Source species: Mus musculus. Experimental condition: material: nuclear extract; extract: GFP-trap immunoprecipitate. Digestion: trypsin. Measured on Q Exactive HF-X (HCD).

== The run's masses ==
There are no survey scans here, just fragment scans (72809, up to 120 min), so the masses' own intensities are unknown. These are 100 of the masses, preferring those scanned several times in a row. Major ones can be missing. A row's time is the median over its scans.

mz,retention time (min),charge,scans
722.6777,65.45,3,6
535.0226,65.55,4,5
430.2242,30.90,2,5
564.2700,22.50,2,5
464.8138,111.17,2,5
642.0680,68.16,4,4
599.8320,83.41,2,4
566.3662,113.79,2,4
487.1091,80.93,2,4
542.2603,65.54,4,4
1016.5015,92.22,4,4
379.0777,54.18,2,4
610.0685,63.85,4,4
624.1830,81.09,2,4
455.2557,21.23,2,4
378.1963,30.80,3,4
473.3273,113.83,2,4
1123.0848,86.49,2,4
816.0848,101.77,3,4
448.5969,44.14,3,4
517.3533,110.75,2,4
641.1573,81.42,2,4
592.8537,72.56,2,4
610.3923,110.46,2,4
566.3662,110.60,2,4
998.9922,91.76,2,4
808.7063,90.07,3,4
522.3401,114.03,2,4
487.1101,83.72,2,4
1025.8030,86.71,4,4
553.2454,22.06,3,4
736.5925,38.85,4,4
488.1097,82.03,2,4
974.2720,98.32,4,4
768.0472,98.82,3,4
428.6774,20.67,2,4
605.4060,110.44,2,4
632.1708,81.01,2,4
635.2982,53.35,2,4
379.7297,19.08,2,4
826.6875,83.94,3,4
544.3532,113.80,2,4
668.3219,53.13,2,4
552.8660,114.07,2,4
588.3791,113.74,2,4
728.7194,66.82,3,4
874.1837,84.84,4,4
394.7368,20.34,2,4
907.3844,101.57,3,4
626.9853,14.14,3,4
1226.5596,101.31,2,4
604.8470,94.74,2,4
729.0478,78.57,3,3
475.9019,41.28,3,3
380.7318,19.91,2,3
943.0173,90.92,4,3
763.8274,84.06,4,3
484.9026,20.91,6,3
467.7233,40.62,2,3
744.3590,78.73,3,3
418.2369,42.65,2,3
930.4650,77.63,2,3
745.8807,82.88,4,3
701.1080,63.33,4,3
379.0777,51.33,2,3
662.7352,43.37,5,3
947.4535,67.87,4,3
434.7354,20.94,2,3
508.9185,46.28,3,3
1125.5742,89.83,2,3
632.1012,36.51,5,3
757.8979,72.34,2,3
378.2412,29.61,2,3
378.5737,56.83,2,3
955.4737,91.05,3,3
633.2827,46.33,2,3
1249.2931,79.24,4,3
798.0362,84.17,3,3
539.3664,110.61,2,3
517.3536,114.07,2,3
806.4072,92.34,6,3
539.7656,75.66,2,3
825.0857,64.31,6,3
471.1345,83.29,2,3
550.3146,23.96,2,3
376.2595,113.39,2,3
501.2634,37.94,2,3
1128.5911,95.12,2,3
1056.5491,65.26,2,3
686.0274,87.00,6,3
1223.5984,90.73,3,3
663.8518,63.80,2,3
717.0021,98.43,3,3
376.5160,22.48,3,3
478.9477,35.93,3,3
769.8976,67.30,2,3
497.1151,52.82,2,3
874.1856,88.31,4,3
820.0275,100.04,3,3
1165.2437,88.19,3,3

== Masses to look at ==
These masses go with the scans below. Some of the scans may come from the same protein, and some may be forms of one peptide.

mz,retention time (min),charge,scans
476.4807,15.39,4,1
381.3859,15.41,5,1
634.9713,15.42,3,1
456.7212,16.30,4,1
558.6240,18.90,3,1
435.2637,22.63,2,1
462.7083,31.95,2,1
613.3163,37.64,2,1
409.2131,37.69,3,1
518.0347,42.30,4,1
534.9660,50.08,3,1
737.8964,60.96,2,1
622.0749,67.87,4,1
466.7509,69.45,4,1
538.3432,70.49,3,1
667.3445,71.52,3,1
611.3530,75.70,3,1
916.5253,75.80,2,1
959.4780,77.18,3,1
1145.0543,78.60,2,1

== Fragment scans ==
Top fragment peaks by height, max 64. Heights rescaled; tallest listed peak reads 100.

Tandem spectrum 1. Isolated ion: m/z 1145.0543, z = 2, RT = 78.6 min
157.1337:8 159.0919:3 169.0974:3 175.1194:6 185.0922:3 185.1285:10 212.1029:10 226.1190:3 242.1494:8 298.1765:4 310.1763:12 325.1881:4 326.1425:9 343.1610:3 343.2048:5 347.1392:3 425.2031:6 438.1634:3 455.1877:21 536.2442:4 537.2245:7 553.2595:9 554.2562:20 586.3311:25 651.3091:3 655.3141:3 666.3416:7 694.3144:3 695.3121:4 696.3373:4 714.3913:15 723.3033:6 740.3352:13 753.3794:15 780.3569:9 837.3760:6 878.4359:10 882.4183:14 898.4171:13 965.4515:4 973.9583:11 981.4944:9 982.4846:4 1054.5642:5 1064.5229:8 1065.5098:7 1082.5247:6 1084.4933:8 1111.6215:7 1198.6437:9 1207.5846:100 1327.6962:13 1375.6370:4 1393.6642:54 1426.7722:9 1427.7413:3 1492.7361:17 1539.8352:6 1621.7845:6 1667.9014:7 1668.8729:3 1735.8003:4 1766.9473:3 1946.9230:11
Plausible peptides: {"ALGTPNNEVWPEVESLQDYK": "99%"}
Marked peaks: [(310.1763, "y2"), (425.2031, "y3"), (553.2595, "y4"), (666.3416, "y5"), (753.3794, "y6"), (882.4183, "y7"), (981.4944, "y8"), (1207.5846, "y10"), (1393.6642, "y11"), (1492.7361, "y12"), (1621.7845, "y13"), (1735.8003, "y14"), (1946.9230, "y16"), (973.9583, "y16^2+"), (185.1285, "b2"), (242.1494, "b3"), (1082.5247, "b10"), (536.2442, "y4-NH3"), (1375.6370, "y11-H2O"), (965.4515, "y16-NH3^2+"), (325.1881, "b4-H2O"), (651.3091, "b7-NH3"), (780.3569, "b8-NH3"), (878.4359, "b9-H2O"), (1064.5229, "b10-H2O"), (1065.5098, "b10-NH3"), (157.1337, "a2"), (212.1029, "int. PN"), (343.1610, "int. NEV"), (455.1877, "int. PNNE"), (554.2562, "int. PNNEV"), (740.3352, "int. PNNEVW"), (159.0919, "imm. W")]

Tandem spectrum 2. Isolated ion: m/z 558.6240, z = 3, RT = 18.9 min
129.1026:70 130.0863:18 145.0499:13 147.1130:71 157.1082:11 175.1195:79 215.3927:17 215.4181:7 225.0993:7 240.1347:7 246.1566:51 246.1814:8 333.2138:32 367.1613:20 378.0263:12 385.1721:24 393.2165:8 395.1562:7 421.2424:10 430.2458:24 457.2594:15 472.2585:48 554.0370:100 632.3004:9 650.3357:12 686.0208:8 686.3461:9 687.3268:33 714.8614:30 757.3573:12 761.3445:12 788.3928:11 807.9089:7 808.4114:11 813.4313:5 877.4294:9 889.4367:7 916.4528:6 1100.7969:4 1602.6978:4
Plausible peptides: {"RRTLEEKEQEEAR": "99%"}
Marked peaks: [(175.1195, "y1"), (246.1566, "y2"), (632.3004, "y5"), (761.3445, "y6"), (889.4367, "y7"), (157.1082, "b2^2+"), (393.2165, "b6^2+"), (457.2594, "b7^2+"), (650.3357, "b10^2+"), (714.8614, "b11^2+")]

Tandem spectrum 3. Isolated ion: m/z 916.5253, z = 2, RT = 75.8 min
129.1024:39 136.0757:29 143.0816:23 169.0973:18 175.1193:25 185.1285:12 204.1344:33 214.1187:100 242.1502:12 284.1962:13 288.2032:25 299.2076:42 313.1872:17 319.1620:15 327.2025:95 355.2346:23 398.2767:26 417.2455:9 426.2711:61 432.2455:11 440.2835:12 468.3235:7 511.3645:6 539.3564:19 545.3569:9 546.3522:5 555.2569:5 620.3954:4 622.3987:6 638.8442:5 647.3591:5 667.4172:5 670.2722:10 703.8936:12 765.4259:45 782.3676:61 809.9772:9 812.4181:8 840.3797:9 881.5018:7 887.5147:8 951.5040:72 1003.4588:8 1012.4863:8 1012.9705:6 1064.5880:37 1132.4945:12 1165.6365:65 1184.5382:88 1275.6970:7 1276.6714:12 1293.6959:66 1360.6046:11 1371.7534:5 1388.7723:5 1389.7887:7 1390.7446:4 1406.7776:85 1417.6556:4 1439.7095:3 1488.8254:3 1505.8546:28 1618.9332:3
Plausible peptides: {"AAALVLQTIWGYKELR": "99%"}
Marked peaks: [(175.1193, "y1"), (288.2032, "y2"), (417.2455, "y3"), (765.4259, "y6"), (951.5040, "y7"), (1064.5880, "y8"), (1165.6365, "y9"), (1293.6959, "y10"), (1406.7776, "y11"), (703.8936, "y11^2+"), (1505.8546, "y12"), (1618.9332, "y13"), (809.9772, "y13^2+"), (143.0816, "b2"), (214.1187, "b3"), (327.2025, "b4"), (426.2711, "b5"), (539.3564, "b6"), (667.4172, "b7"), (1276.6714, "y10-NH3"), (638.8442, "y10-NH3^2+"), (1388.7723, "y11-H2O"), (1488.8254, "y12-NH3"), (299.2076, "a4"), (398.2767, "a5"), (511.3645, "a6"), (185.1285, "int. AL"), (242.1502, "int. LQ"), (284.1962, "int. ALV"), (355.2346, "int. AALV"), (136.0757, "imm. Y")]

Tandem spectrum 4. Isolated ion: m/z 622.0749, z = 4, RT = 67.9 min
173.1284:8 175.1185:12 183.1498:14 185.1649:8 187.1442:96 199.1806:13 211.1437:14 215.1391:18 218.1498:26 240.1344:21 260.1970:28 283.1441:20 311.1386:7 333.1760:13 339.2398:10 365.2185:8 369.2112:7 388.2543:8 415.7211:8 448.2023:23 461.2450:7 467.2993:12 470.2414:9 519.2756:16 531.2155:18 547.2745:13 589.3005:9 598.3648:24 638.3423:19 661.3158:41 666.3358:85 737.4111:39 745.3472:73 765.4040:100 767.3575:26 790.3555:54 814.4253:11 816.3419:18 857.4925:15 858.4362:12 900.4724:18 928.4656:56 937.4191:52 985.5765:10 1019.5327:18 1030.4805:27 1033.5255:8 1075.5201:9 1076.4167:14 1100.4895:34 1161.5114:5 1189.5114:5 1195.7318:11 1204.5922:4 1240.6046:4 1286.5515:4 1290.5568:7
Plausible peptides: {"TLDRSGDLGDMEPLKGAPLMQKI": "99%"}
Marked peaks: [(260.1970, "y2"), (388.2543, "y3"), (365.2185, "y6^2+"), (857.4925, "y8"), (985.5765, "y9"), (1195.7318, "y11"), (598.3648, "y11^2+"), (814.4253, "y15^2+"), (638.3423, "y18^3+"), (215.1391, "b2"), (745.3472, "b7"), (858.4362, "b8"), (1030.4805, "b10"), (1161.5114, "b11"), (1290.5568, "b12"), (187.1442, "a2"), (339.2398, "int. PLK"), (467.2993, "int. PLKGA"), (470.2414, "int. PLMQ")]

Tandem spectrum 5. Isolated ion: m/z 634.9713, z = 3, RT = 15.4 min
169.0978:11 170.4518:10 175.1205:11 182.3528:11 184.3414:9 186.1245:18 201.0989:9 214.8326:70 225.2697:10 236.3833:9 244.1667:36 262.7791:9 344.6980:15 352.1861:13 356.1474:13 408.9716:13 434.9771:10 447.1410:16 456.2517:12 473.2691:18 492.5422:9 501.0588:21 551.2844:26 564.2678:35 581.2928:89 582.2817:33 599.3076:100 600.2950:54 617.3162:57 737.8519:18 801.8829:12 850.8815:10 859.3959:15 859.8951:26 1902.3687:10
Plausible peptides: {"GKDQTSSHTSADDKNRR": "90%"}
Marked peaks: [(175.1205, "y1"), (344.6980, "y5^2+"), (600.2950, "y10^2+"), (737.8519, "y13^2+"), (801.8829, "y14^2+"), (859.3959, "y15^2+"), (186.1245, "b2"), (850.8815, "y15-NH3^2+"), (169.0978, "b2-NH3"), (859.8951, "y15^2+ 13C")]

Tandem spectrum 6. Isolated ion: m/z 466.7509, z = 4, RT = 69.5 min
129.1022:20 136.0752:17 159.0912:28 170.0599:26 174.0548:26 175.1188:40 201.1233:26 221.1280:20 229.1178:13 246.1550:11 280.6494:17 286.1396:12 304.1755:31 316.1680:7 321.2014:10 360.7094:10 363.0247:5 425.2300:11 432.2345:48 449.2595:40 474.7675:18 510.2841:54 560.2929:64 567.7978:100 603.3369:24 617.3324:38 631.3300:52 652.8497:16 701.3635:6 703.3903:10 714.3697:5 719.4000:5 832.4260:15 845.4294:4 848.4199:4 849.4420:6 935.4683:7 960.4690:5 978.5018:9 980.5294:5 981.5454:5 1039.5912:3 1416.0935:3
Plausible peptides: {"RFQQAVDAVEEFLRR": "99%"}
Marked peaks: [(175.1188, "y1"), (360.7094, "y5^2+"), (425.2300, "y6^2+"), (474.7675, "y7^2+"), (510.2841, "y8^2+"), (567.7978, "y9^2+"), (617.3324, "y10^2+"), (652.8497, "y11^2+"), (304.1755, "b2"), (432.2345, "b3"), (560.2929, "b4"), (280.6494, "b4^2+"), (631.3300, "b5"), (316.1680, "b5^2+"), (845.4294, "b7"), (703.3903, "y5-NH3"), (832.4260, "y6-NH3"), (603.3369, "a5"), (201.1233, "int. VE-CO"), (229.1178, "int. VE"), (286.1396, "int. AVD")]

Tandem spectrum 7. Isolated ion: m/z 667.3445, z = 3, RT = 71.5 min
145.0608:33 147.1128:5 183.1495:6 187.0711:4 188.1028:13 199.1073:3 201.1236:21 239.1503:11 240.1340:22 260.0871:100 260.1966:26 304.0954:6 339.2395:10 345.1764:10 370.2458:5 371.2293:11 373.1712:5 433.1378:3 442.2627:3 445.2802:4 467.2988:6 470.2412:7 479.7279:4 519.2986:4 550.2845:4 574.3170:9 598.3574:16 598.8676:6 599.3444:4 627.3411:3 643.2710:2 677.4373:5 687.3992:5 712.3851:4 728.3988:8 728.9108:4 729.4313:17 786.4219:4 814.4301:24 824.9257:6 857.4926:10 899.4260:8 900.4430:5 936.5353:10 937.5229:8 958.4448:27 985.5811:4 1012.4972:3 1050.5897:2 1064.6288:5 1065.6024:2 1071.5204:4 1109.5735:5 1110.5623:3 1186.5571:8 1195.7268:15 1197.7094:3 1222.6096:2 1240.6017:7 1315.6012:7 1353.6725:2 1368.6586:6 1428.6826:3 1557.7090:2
Compared with scan 4, this peptide measures about 485.26 Da lighter. Shared peaks include that scan's y2, y8, y9, y11, y11^2+ and y15^2+. Moved by the same mass: that scan's b7 to 260.0871 (b3 here), b8 to 373.1712 (b4 here).
Plausible peptides: {"SGDLGDMEPLKGAPLMQKI": "99%"}
Marked peaks: [(260.1966, "y2"), (519.2986, "y4"), (729.4313, "y6"), (857.4926, "y8"), (985.5811, "y9"), (1195.7268, "y11"), (598.3574, "y11^2+"), (728.3988, "y13^2+"), (814.4301, "y15^2+"), (145.0608, "b2"), (260.0871, "b3"), (373.1712, "b4"), (1368.6586, "b14"), (370.2458, "y3-H2O"), (371.2293, "y3-NH3"), (345.1764, "a4"), (304.0954, "int. GDM"), (339.2395, "int. PLK"), (433.1378, "int. GDME"), (467.2988, "int. PLKGA"), (470.2412, "int. PLMQ")]
Another precursor seems to contribute: IERLDTDDLDEIEKIAN [z=3] - y5 574.3170, b5 627.3411, y6 687.3992, b8 958.4448, b10 1186.5571, b11 1315.6012, b12 1428.6826

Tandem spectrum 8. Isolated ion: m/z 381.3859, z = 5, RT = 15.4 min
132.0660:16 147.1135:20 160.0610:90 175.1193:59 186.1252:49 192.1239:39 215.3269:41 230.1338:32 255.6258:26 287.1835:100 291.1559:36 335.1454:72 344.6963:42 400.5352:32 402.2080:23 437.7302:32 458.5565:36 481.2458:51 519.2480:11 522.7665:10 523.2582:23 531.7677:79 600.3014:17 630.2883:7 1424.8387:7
The same neutral mass as scan 5, at another charge and at about the same time. Shared peaks include that scan's b2, y1, y5^2+ and y10^2+.
Plausible peptides: {"GKDQTSSHTSADDKNRR": "99%"}
Marked peaks: [(175.1193, "y1"), (287.1835, "y4^2+"), (344.6963, "y5^2+"), (230.1338, "y5^3+"), (402.2080, "y6^2+"), (437.7302, "y7^2+"), (481.2458, "y8^2+"), (531.7677, "y9^2+"), (600.3014, "y10^2+"), (400.5352, "y10^3+"), (458.5565, "y12^3+"), (186.1252, "b2"), (522.7665, "y9-H2O^2+"), (523.2582, "y9-NH3^2+")]

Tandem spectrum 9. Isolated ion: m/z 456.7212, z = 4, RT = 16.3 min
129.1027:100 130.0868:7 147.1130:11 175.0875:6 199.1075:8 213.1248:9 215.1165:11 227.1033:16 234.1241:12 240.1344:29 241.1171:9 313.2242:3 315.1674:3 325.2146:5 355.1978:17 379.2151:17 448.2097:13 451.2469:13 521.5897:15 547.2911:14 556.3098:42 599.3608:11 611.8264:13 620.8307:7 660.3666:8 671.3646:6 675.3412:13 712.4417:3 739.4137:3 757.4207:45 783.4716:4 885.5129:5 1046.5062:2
Plausible peptides: no peptide assigned

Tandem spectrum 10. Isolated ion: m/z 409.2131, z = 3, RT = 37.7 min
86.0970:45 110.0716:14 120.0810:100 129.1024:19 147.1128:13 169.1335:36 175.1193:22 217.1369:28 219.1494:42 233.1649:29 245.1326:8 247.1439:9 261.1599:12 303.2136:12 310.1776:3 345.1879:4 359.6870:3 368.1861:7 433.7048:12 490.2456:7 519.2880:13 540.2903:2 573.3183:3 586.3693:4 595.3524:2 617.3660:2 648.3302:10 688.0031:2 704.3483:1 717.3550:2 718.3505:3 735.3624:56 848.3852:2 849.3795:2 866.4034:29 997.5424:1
Plausible peptides: {"VFLMSESEKR": "99%"}
Marked peaks: [(175.1193, "y1"), (303.2136, "y2"), (519.2880, "y4"), (648.3302, "y5"), (735.3624, "y6"), (368.1861, "y6^2+"), (866.4034, "y7"), (433.7048, "y7^2+"), (490.2456, "y8^2+"), (247.1439, "b2"), (717.3550, "y6-H2O"), (848.3852, "y7-H2O"), (849.3795, "y7-NH3"), (219.1494, "a2"), (217.1369, "int. LM-CO"), (233.1649, "int. FL-CO"), (245.1326, "int. LM"), (261.1599, "int. FL"), (86.0970, "imm. L/I"), (120.0810, "imm. F")]

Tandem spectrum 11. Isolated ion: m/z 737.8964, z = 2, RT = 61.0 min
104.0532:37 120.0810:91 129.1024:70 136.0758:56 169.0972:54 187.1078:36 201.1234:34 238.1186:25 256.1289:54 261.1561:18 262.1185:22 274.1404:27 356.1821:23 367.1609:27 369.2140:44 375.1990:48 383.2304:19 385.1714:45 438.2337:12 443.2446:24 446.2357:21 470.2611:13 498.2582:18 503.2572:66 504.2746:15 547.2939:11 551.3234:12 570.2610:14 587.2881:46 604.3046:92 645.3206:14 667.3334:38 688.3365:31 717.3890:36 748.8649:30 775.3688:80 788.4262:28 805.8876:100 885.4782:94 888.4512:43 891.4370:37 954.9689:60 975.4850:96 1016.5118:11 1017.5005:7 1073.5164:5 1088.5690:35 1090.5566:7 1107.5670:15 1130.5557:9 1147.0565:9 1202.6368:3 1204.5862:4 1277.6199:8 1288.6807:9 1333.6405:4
Plausible peptides: {"SVSLLSLSTPNSNR": "99%"}
Marked peaks: [(587.2881, "y5"), (688.3365, "y6"), (775.3688, "y7"), (888.4512, "y8"), (975.4850, "y9"), (1088.5690, "y10"), (1288.6807, "y12"), (187.1078, "b2"), (274.1404, "b3"), (570.2610, "y5-NH3"), (169.0972, "b2-H2O"), (256.1289, "b3-H2O"), (369.2140, "b4-H2O")]

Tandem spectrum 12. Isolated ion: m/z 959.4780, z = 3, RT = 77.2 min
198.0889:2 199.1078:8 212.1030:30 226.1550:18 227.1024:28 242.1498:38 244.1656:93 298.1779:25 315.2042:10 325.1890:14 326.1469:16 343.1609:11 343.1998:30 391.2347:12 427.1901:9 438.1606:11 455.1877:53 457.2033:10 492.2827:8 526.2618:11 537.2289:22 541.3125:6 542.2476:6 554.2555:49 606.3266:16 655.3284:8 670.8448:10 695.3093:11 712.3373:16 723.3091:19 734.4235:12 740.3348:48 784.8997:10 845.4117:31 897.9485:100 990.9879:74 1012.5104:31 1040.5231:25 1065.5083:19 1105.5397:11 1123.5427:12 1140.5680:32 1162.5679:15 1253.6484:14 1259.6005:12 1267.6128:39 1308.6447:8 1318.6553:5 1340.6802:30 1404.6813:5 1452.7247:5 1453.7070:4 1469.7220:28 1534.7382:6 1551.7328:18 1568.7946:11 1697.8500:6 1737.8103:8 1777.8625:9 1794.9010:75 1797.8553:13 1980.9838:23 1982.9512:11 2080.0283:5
Against scan 1, the neutral mass is about 587.32 Da heavier. Shared peaks include that scan's b3. Moved by the same mass: scan 1's y3 to 1012.5104 (y8 here), y4 to 1140.5680 (y9 here), y5 to 1253.6484 (y10 here), y6 to 1340.6802 (y11 here), y7 to 1469.7220 (y12 here).
Plausible peptides: {"ALGTPNNEVWPEVESLQDYKNTFPK": "99%"}
Marked peaks: [(244.1656, "y2"), (391.2347, "y3"), (492.2827, "y4"), (606.3266, "y5"), (734.4235, "y6"), (1012.5104, "y8"), (1140.5680, "y9"), (1253.6484, "y10"), (1340.6802, "y11"), (670.8448, "y11^2+"), (1469.7220, "y12"), (1568.7946, "y13"), (784.8997, "y13^2+"), (1697.8500, "y14"), (1794.9010, "y15"), (897.9485, "y15^2+"), (1980.9838, "y16"), (990.9879, "y16^2+"), (2080.0283, "y17"), (1040.5231, "y17^2+"), (1267.6128, "y21^2+"), (242.1498, "b3"), (343.1998, "b4"), (226.1550, "y2-H2O"), (1123.5427, "y9-NH3"), (1777.8625, "y15-NH3"), (325.1890, "b4-H2O"), (1065.5083, "b10-NH3"), (1162.5679, "b11-NH3"), (315.2042, "a4"), (199.1078, "int. TP"), (212.1030, "int. PN"), (227.1024, "int. PE"), (326.1469, "int. PNN"), (343.1609, "int. NEV"), (427.1901, "int. TPNN"), (455.1877, "int. PNNE"), (457.2033, "int. NNEV"), (542.2476, "int. PEVES"), (554.2555, "int. PNNEV"), (655.3284, "int. PEVESL"), (740.3348, "int. PNNEVW")]

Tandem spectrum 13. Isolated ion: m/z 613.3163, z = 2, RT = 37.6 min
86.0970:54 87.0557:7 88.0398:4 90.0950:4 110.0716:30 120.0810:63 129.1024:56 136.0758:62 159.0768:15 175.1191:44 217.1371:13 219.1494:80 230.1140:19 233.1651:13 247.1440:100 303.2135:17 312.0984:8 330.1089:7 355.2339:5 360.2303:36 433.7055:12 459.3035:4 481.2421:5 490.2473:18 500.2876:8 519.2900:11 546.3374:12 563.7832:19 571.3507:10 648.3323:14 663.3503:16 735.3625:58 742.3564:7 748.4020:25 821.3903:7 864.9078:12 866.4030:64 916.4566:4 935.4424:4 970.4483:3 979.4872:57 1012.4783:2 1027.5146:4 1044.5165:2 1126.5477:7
Same neutral mass as scan 10, in a different charge state and at about the same time. Recurring here: scan 10's y1, y2, y4, y5, y6, y7, y7^2+ and y8^2+.
Plausible peptides: {"VFLMSESEKR": "99%"}
Marked peaks: [(175.1191, "y1"), (303.2135, "y2"), (519.2900, "y4"), (648.3323, "y5"), (735.3625, "y6"), (866.4030, "y7"), (433.7055, "y7^2+"), (979.4872, "y8"), (490.2473, "y8^2+"), (1126.5477, "y9"), (563.7832, "y9^2+"), (247.1440, "b2"), (360.2303, "b3"), (481.2421, "y8-H2O^2+"), (219.1494, "a2"), (86.0970, "imm. L/I"), (120.0810, "imm. F")]

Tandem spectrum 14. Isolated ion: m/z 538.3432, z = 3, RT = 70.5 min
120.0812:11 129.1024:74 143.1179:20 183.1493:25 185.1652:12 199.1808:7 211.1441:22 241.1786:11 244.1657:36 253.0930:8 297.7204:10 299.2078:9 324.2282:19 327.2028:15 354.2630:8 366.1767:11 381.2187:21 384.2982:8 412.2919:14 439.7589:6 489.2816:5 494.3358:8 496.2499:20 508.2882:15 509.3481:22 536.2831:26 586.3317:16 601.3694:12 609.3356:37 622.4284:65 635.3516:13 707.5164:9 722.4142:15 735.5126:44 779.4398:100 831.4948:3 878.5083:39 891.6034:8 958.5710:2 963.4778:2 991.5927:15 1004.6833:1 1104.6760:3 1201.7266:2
Plausible peptides: {"LKGIPILVGLLDHPK": "99%"}
Marked peaks: [(244.1657, "y2"), (496.2499, "y4"), (609.3356, "y5"), (722.4142, "y6"), (779.4398, "y7"), (878.5083, "y8"), (439.7589, "y8^2+"), (991.5927, "y9"), (1104.6760, "y10"), (1201.7266, "y11"), (601.3694, "y11^2+"), (299.2078, "b3"), (412.2919, "b4"), (509.3481, "b5"), (622.4284, "b6"), (735.5126, "b7"), (891.6034, "b9"), (1004.6833, "b10"), (129.1024, "y1-H2O"), (494.3358, "b10-NH3^2+"), (384.2982, "a4"), (707.5164, "a7"), (183.1493, "int. IP-CO"), (211.1441, "int. IP"), (253.0930, "int. DH"), (324.2282, "int. IPI"), (366.1767, "int. LDH")]

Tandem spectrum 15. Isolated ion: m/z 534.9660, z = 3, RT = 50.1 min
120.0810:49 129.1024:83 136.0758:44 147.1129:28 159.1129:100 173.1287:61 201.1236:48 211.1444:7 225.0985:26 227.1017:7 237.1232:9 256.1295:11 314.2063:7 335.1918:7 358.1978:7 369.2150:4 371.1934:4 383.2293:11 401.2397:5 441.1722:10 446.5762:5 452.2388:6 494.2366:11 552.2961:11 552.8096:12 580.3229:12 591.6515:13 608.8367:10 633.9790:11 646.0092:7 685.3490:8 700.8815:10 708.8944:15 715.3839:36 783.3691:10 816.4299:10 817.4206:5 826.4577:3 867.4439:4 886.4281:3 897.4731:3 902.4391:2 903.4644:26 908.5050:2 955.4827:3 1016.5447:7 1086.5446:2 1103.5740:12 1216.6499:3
Compared with scan 11, the neutral mass is about 128.10 Da heavier. Moved by the same mass: scan 11's y5 to 715.3839 (y6 here), y6 to 816.4299 (y7 here), y7 to 903.4644 (y8 here), y8 to 1016.5447 (y9 here), y9 to 1103.5740 (y10 here).
Plausible peptides: {"SVSLLSLSTPNSNRK": "99%"}
Marked peaks: [(147.1129, "y1"), (715.3839, "y6"), (358.1978, "y6^2+"), (816.4299, "y7"), (903.4644, "y8"), (452.2388, "y8^2+"), (1016.5447, "y9"), (1103.5740, "y10"), (552.2961, "y10^2+"), (1216.6499, "y11"), (608.8367, "y11^2+"), (708.8944, "y13^2+"), (129.1024, "y1-H2O"), (886.4281, "y8-NH3"), (1086.5446, "y10-NH3"), (256.1295, "b3-H2O"), (369.2150, "b4-H2O"), (159.1129, "a2"), (314.2063, "int. SLL"), (401.2397, "int. SLLS")]

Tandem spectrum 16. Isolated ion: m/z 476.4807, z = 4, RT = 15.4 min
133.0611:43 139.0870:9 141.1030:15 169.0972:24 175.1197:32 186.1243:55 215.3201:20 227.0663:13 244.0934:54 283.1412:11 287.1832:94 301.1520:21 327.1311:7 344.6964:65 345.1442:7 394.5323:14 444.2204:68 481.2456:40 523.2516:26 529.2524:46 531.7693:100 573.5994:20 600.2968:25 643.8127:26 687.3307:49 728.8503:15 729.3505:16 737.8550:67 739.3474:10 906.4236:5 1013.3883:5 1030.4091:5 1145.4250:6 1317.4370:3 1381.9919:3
The same neutral mass as scan 8, at another charge and at about the same time. The peaks in common include that scan's b2, y1, y4^2+, y5^2+, y8^2+, y9^2+ and y10^2+.
Plausible peptides: {"GKDQTSSHTSADDKNRR": "99%"}
Marked peaks: [(175.1197, "y1"), (287.1832, "y4^2+"), (344.6964, "y5^2+"), (481.2456, "y8^2+"), (531.7693, "y9^2+"), (600.2968, "y10^2+"), (643.8127, "y11^2+"), (687.3307, "y12^2+"), (737.8550, "y13^2+"), (186.1243, "b2"), (301.1520, "b3"), (523.2516, "y9-NH3^2+"), (728.8503, "y13-H2O^2+"), (169.0972, "b2-NH3"), (283.1412, "b3-H2O"), (244.0934, "int. DQ"), (327.1311, "int. DQT-H2O"), (345.1442, "int. DQT"), (729.3505, "y13-H2O^2+ 13C")]

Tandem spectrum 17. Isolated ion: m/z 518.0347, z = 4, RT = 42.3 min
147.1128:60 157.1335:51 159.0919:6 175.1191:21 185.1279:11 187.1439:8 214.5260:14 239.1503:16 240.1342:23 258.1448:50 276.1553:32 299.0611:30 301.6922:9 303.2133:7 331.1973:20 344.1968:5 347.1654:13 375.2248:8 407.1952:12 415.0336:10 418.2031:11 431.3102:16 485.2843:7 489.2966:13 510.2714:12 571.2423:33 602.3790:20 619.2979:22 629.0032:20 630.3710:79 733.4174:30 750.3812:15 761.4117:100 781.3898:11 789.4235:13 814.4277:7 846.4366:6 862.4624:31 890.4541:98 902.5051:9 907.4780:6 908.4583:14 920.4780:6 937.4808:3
Plausible peptides: {"AIGSLKEVMTHINEDKRK": "90%"}
Marked peaks: [(147.1128, "y1"), (303.2133, "y2"), (431.3102, "y3"), (789.4235, "y6"), (902.5051, "y7"), (750.3812, "y12^2+"), (814.4277, "y13^2+"), (629.0032, "y16^3+"), (185.1279, "b2"), (862.4624, "y14-NH3^2+"), (157.1335, "a2"), (240.1342, "int. IGS-H2O"), (258.1448, "int. IGS")]

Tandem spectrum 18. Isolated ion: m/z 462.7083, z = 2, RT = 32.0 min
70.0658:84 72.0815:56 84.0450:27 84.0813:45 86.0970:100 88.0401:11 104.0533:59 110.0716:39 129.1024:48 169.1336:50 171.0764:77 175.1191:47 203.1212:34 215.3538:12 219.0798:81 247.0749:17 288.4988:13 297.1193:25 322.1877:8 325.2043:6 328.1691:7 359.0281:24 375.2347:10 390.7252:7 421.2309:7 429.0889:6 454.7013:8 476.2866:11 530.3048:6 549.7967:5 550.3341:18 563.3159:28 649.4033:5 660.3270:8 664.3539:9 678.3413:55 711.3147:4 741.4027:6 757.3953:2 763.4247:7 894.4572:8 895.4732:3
Plausible peptides: {"DMDSTLSR": "99%"}
Marked peaks: [(175.1191, "y1"), (375.2347, "y3"), (476.2866, "y4"), (563.3159, "y5"), (678.3413, "y6"), (247.0749, "b2"), (660.3270, "y6-H2O"), (88.0401, "a1"), (219.0798, "a2"), (86.0970, "imm. L/I"), (104.0533, "imm. M")]

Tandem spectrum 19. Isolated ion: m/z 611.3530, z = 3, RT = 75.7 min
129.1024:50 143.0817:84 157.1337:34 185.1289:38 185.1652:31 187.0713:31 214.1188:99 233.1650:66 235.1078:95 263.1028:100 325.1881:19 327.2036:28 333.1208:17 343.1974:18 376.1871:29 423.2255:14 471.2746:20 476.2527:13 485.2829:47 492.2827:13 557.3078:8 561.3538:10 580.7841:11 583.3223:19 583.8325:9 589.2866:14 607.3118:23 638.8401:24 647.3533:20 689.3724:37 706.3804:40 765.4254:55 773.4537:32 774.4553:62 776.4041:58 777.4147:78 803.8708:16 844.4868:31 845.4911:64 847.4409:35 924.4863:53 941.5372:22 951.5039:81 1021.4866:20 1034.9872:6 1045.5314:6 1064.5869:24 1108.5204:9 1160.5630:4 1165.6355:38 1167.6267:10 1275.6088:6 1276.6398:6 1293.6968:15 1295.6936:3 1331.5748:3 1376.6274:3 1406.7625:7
Same neutral mass as scan 3, at another charge and at about the same time. The peaks in common include scan 3's b2, b3, b4, y6, y7, y8, y9 and y10.
Plausible peptides: {"AAALVLQTIWGYKELR": "99%"}
Marked peaks: [(765.4254, "y6"), (951.5039, "y7"), (476.2527, "y7^2+"), (1064.5869, "y8"), (1165.6355, "y9"), (583.3223, "y9^2+"), (1293.6968, "y10"), (647.3533, "y10^2+"), (845.4911, "y14^2+"), (143.0817, "b2"), (214.1188, "b3"), (327.2036, "b4"), (638.8401, "y10-NH3^2+"), (325.1881, "int. LQT-H2O"), (343.1974, "int. LQT")]
Another precursor seems to contribute: EGIFAVDTMLK [z=2] - b2 187.0713, y4 492.2827, y5 607.3118, y6 706.3804, y7 777.4147, y8 924.4863

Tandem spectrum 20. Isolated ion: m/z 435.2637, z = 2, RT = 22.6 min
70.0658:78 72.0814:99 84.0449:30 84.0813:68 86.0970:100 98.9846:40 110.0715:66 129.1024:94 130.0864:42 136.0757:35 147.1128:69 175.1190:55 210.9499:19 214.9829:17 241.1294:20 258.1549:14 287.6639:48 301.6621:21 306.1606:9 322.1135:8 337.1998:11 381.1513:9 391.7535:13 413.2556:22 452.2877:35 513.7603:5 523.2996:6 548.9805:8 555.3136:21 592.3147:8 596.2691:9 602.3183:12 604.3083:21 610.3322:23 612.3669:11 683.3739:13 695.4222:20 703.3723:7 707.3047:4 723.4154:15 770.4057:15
Plausible peptides: {"TRPPASLK": "95%"}
Marked peaks: [(147.1128, "y1"), (612.3669, "y6"), (258.1549, "b2"), (523.2996, "b5"), (610.3322, "b6"), (723.4154, "b7"), (129.1024, "y1-H2O"), (130.0864, "y1-NH3"), (241.1294, "b2-NH3"), (337.1998, "b3-H2O"), (592.3147, "b6-H2O"), (695.4222, "a7"), (70.0658, "imm. P"), (84.0813, "imm. K-NH3"), (86.0970, "imm. L/I")]

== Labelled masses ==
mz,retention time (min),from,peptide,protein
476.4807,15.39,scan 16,GKDQTSSHTSADDKNRR,Glyr1
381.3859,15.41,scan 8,GKDQTSSHTSADDKNRR,Glyr1
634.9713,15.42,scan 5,GKDQTSSHTSADDKNRR,Glyr1
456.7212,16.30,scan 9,unlabelled,-
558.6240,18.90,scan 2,RRTLEEKEQEEAR,Ddx23
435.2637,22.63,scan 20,TRPPASLK,Ect2
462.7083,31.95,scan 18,DMDSTLSR,Ect2
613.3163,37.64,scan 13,VFLMSESEKR,Ddx23
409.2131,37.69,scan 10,VFLMSESEKR,Ddx23
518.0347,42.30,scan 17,AIGSLKEVMTHINEDKRK,Ect2
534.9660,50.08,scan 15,SVSLLSLSTPNSNRK,Ect2
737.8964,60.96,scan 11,SVSLLSLSTPNSNR,Ect2
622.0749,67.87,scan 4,TLDRSGDLGDMEPLKGAPLMQKI,Ctnnd1
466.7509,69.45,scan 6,RFQQAVDAVEEFLRR,Glyr1
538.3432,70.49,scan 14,LKGIPILVGLLDHPK,Ctnnd1
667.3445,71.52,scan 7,SGDLGDMEPLKGAPLMQKI,Ctnnd1
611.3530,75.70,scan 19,AAALVLQTIWGYKELR,Ctnnd1
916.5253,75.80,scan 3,AAALVLQTIWGYKELR,Ctnnd1
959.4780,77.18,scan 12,ALGTPNNEVWPEVESLQDYKNTFPK,Cdk1
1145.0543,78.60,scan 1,ALGTPNNEVWPEVESLQDYK,Cdk1

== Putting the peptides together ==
- Scans 1 and 12: 2 peptides of Cyclin-dependent kinase 1 (Cdk1, P11440). These scans cover residues 219-243 of its 297 residues.
- Scans 2, 10 and 13: 2 peptides of Probable ATP-dependent RNA helicase DDX23 (Ddx23, D3Z0M9). These scans cover residues 326-338 and 642-651 of its 819 residues.
- Scans 3, 4, 7, 14 and 19: 4 peptides of Catenin delta-1 (Ctnnd1, P30999). These scans cover residues 407-421, 821-836 and 916-938 of its 938 residues.
- Scans 5, 6, 8 and 16: 2 peptides of Cytokine-like nuclear factor N-PAC (Glyr1, Q922P9). These scans cover residues 78-92 and 95-111 of its 546 residues.
- Scans 11, 15, 17, 18 and 20: 5 peptides of Protein ECT2 (Ect2, Q07139). These scans cover residues 365-379, 627-644, 721-728 and 818-825 of its 913 residues.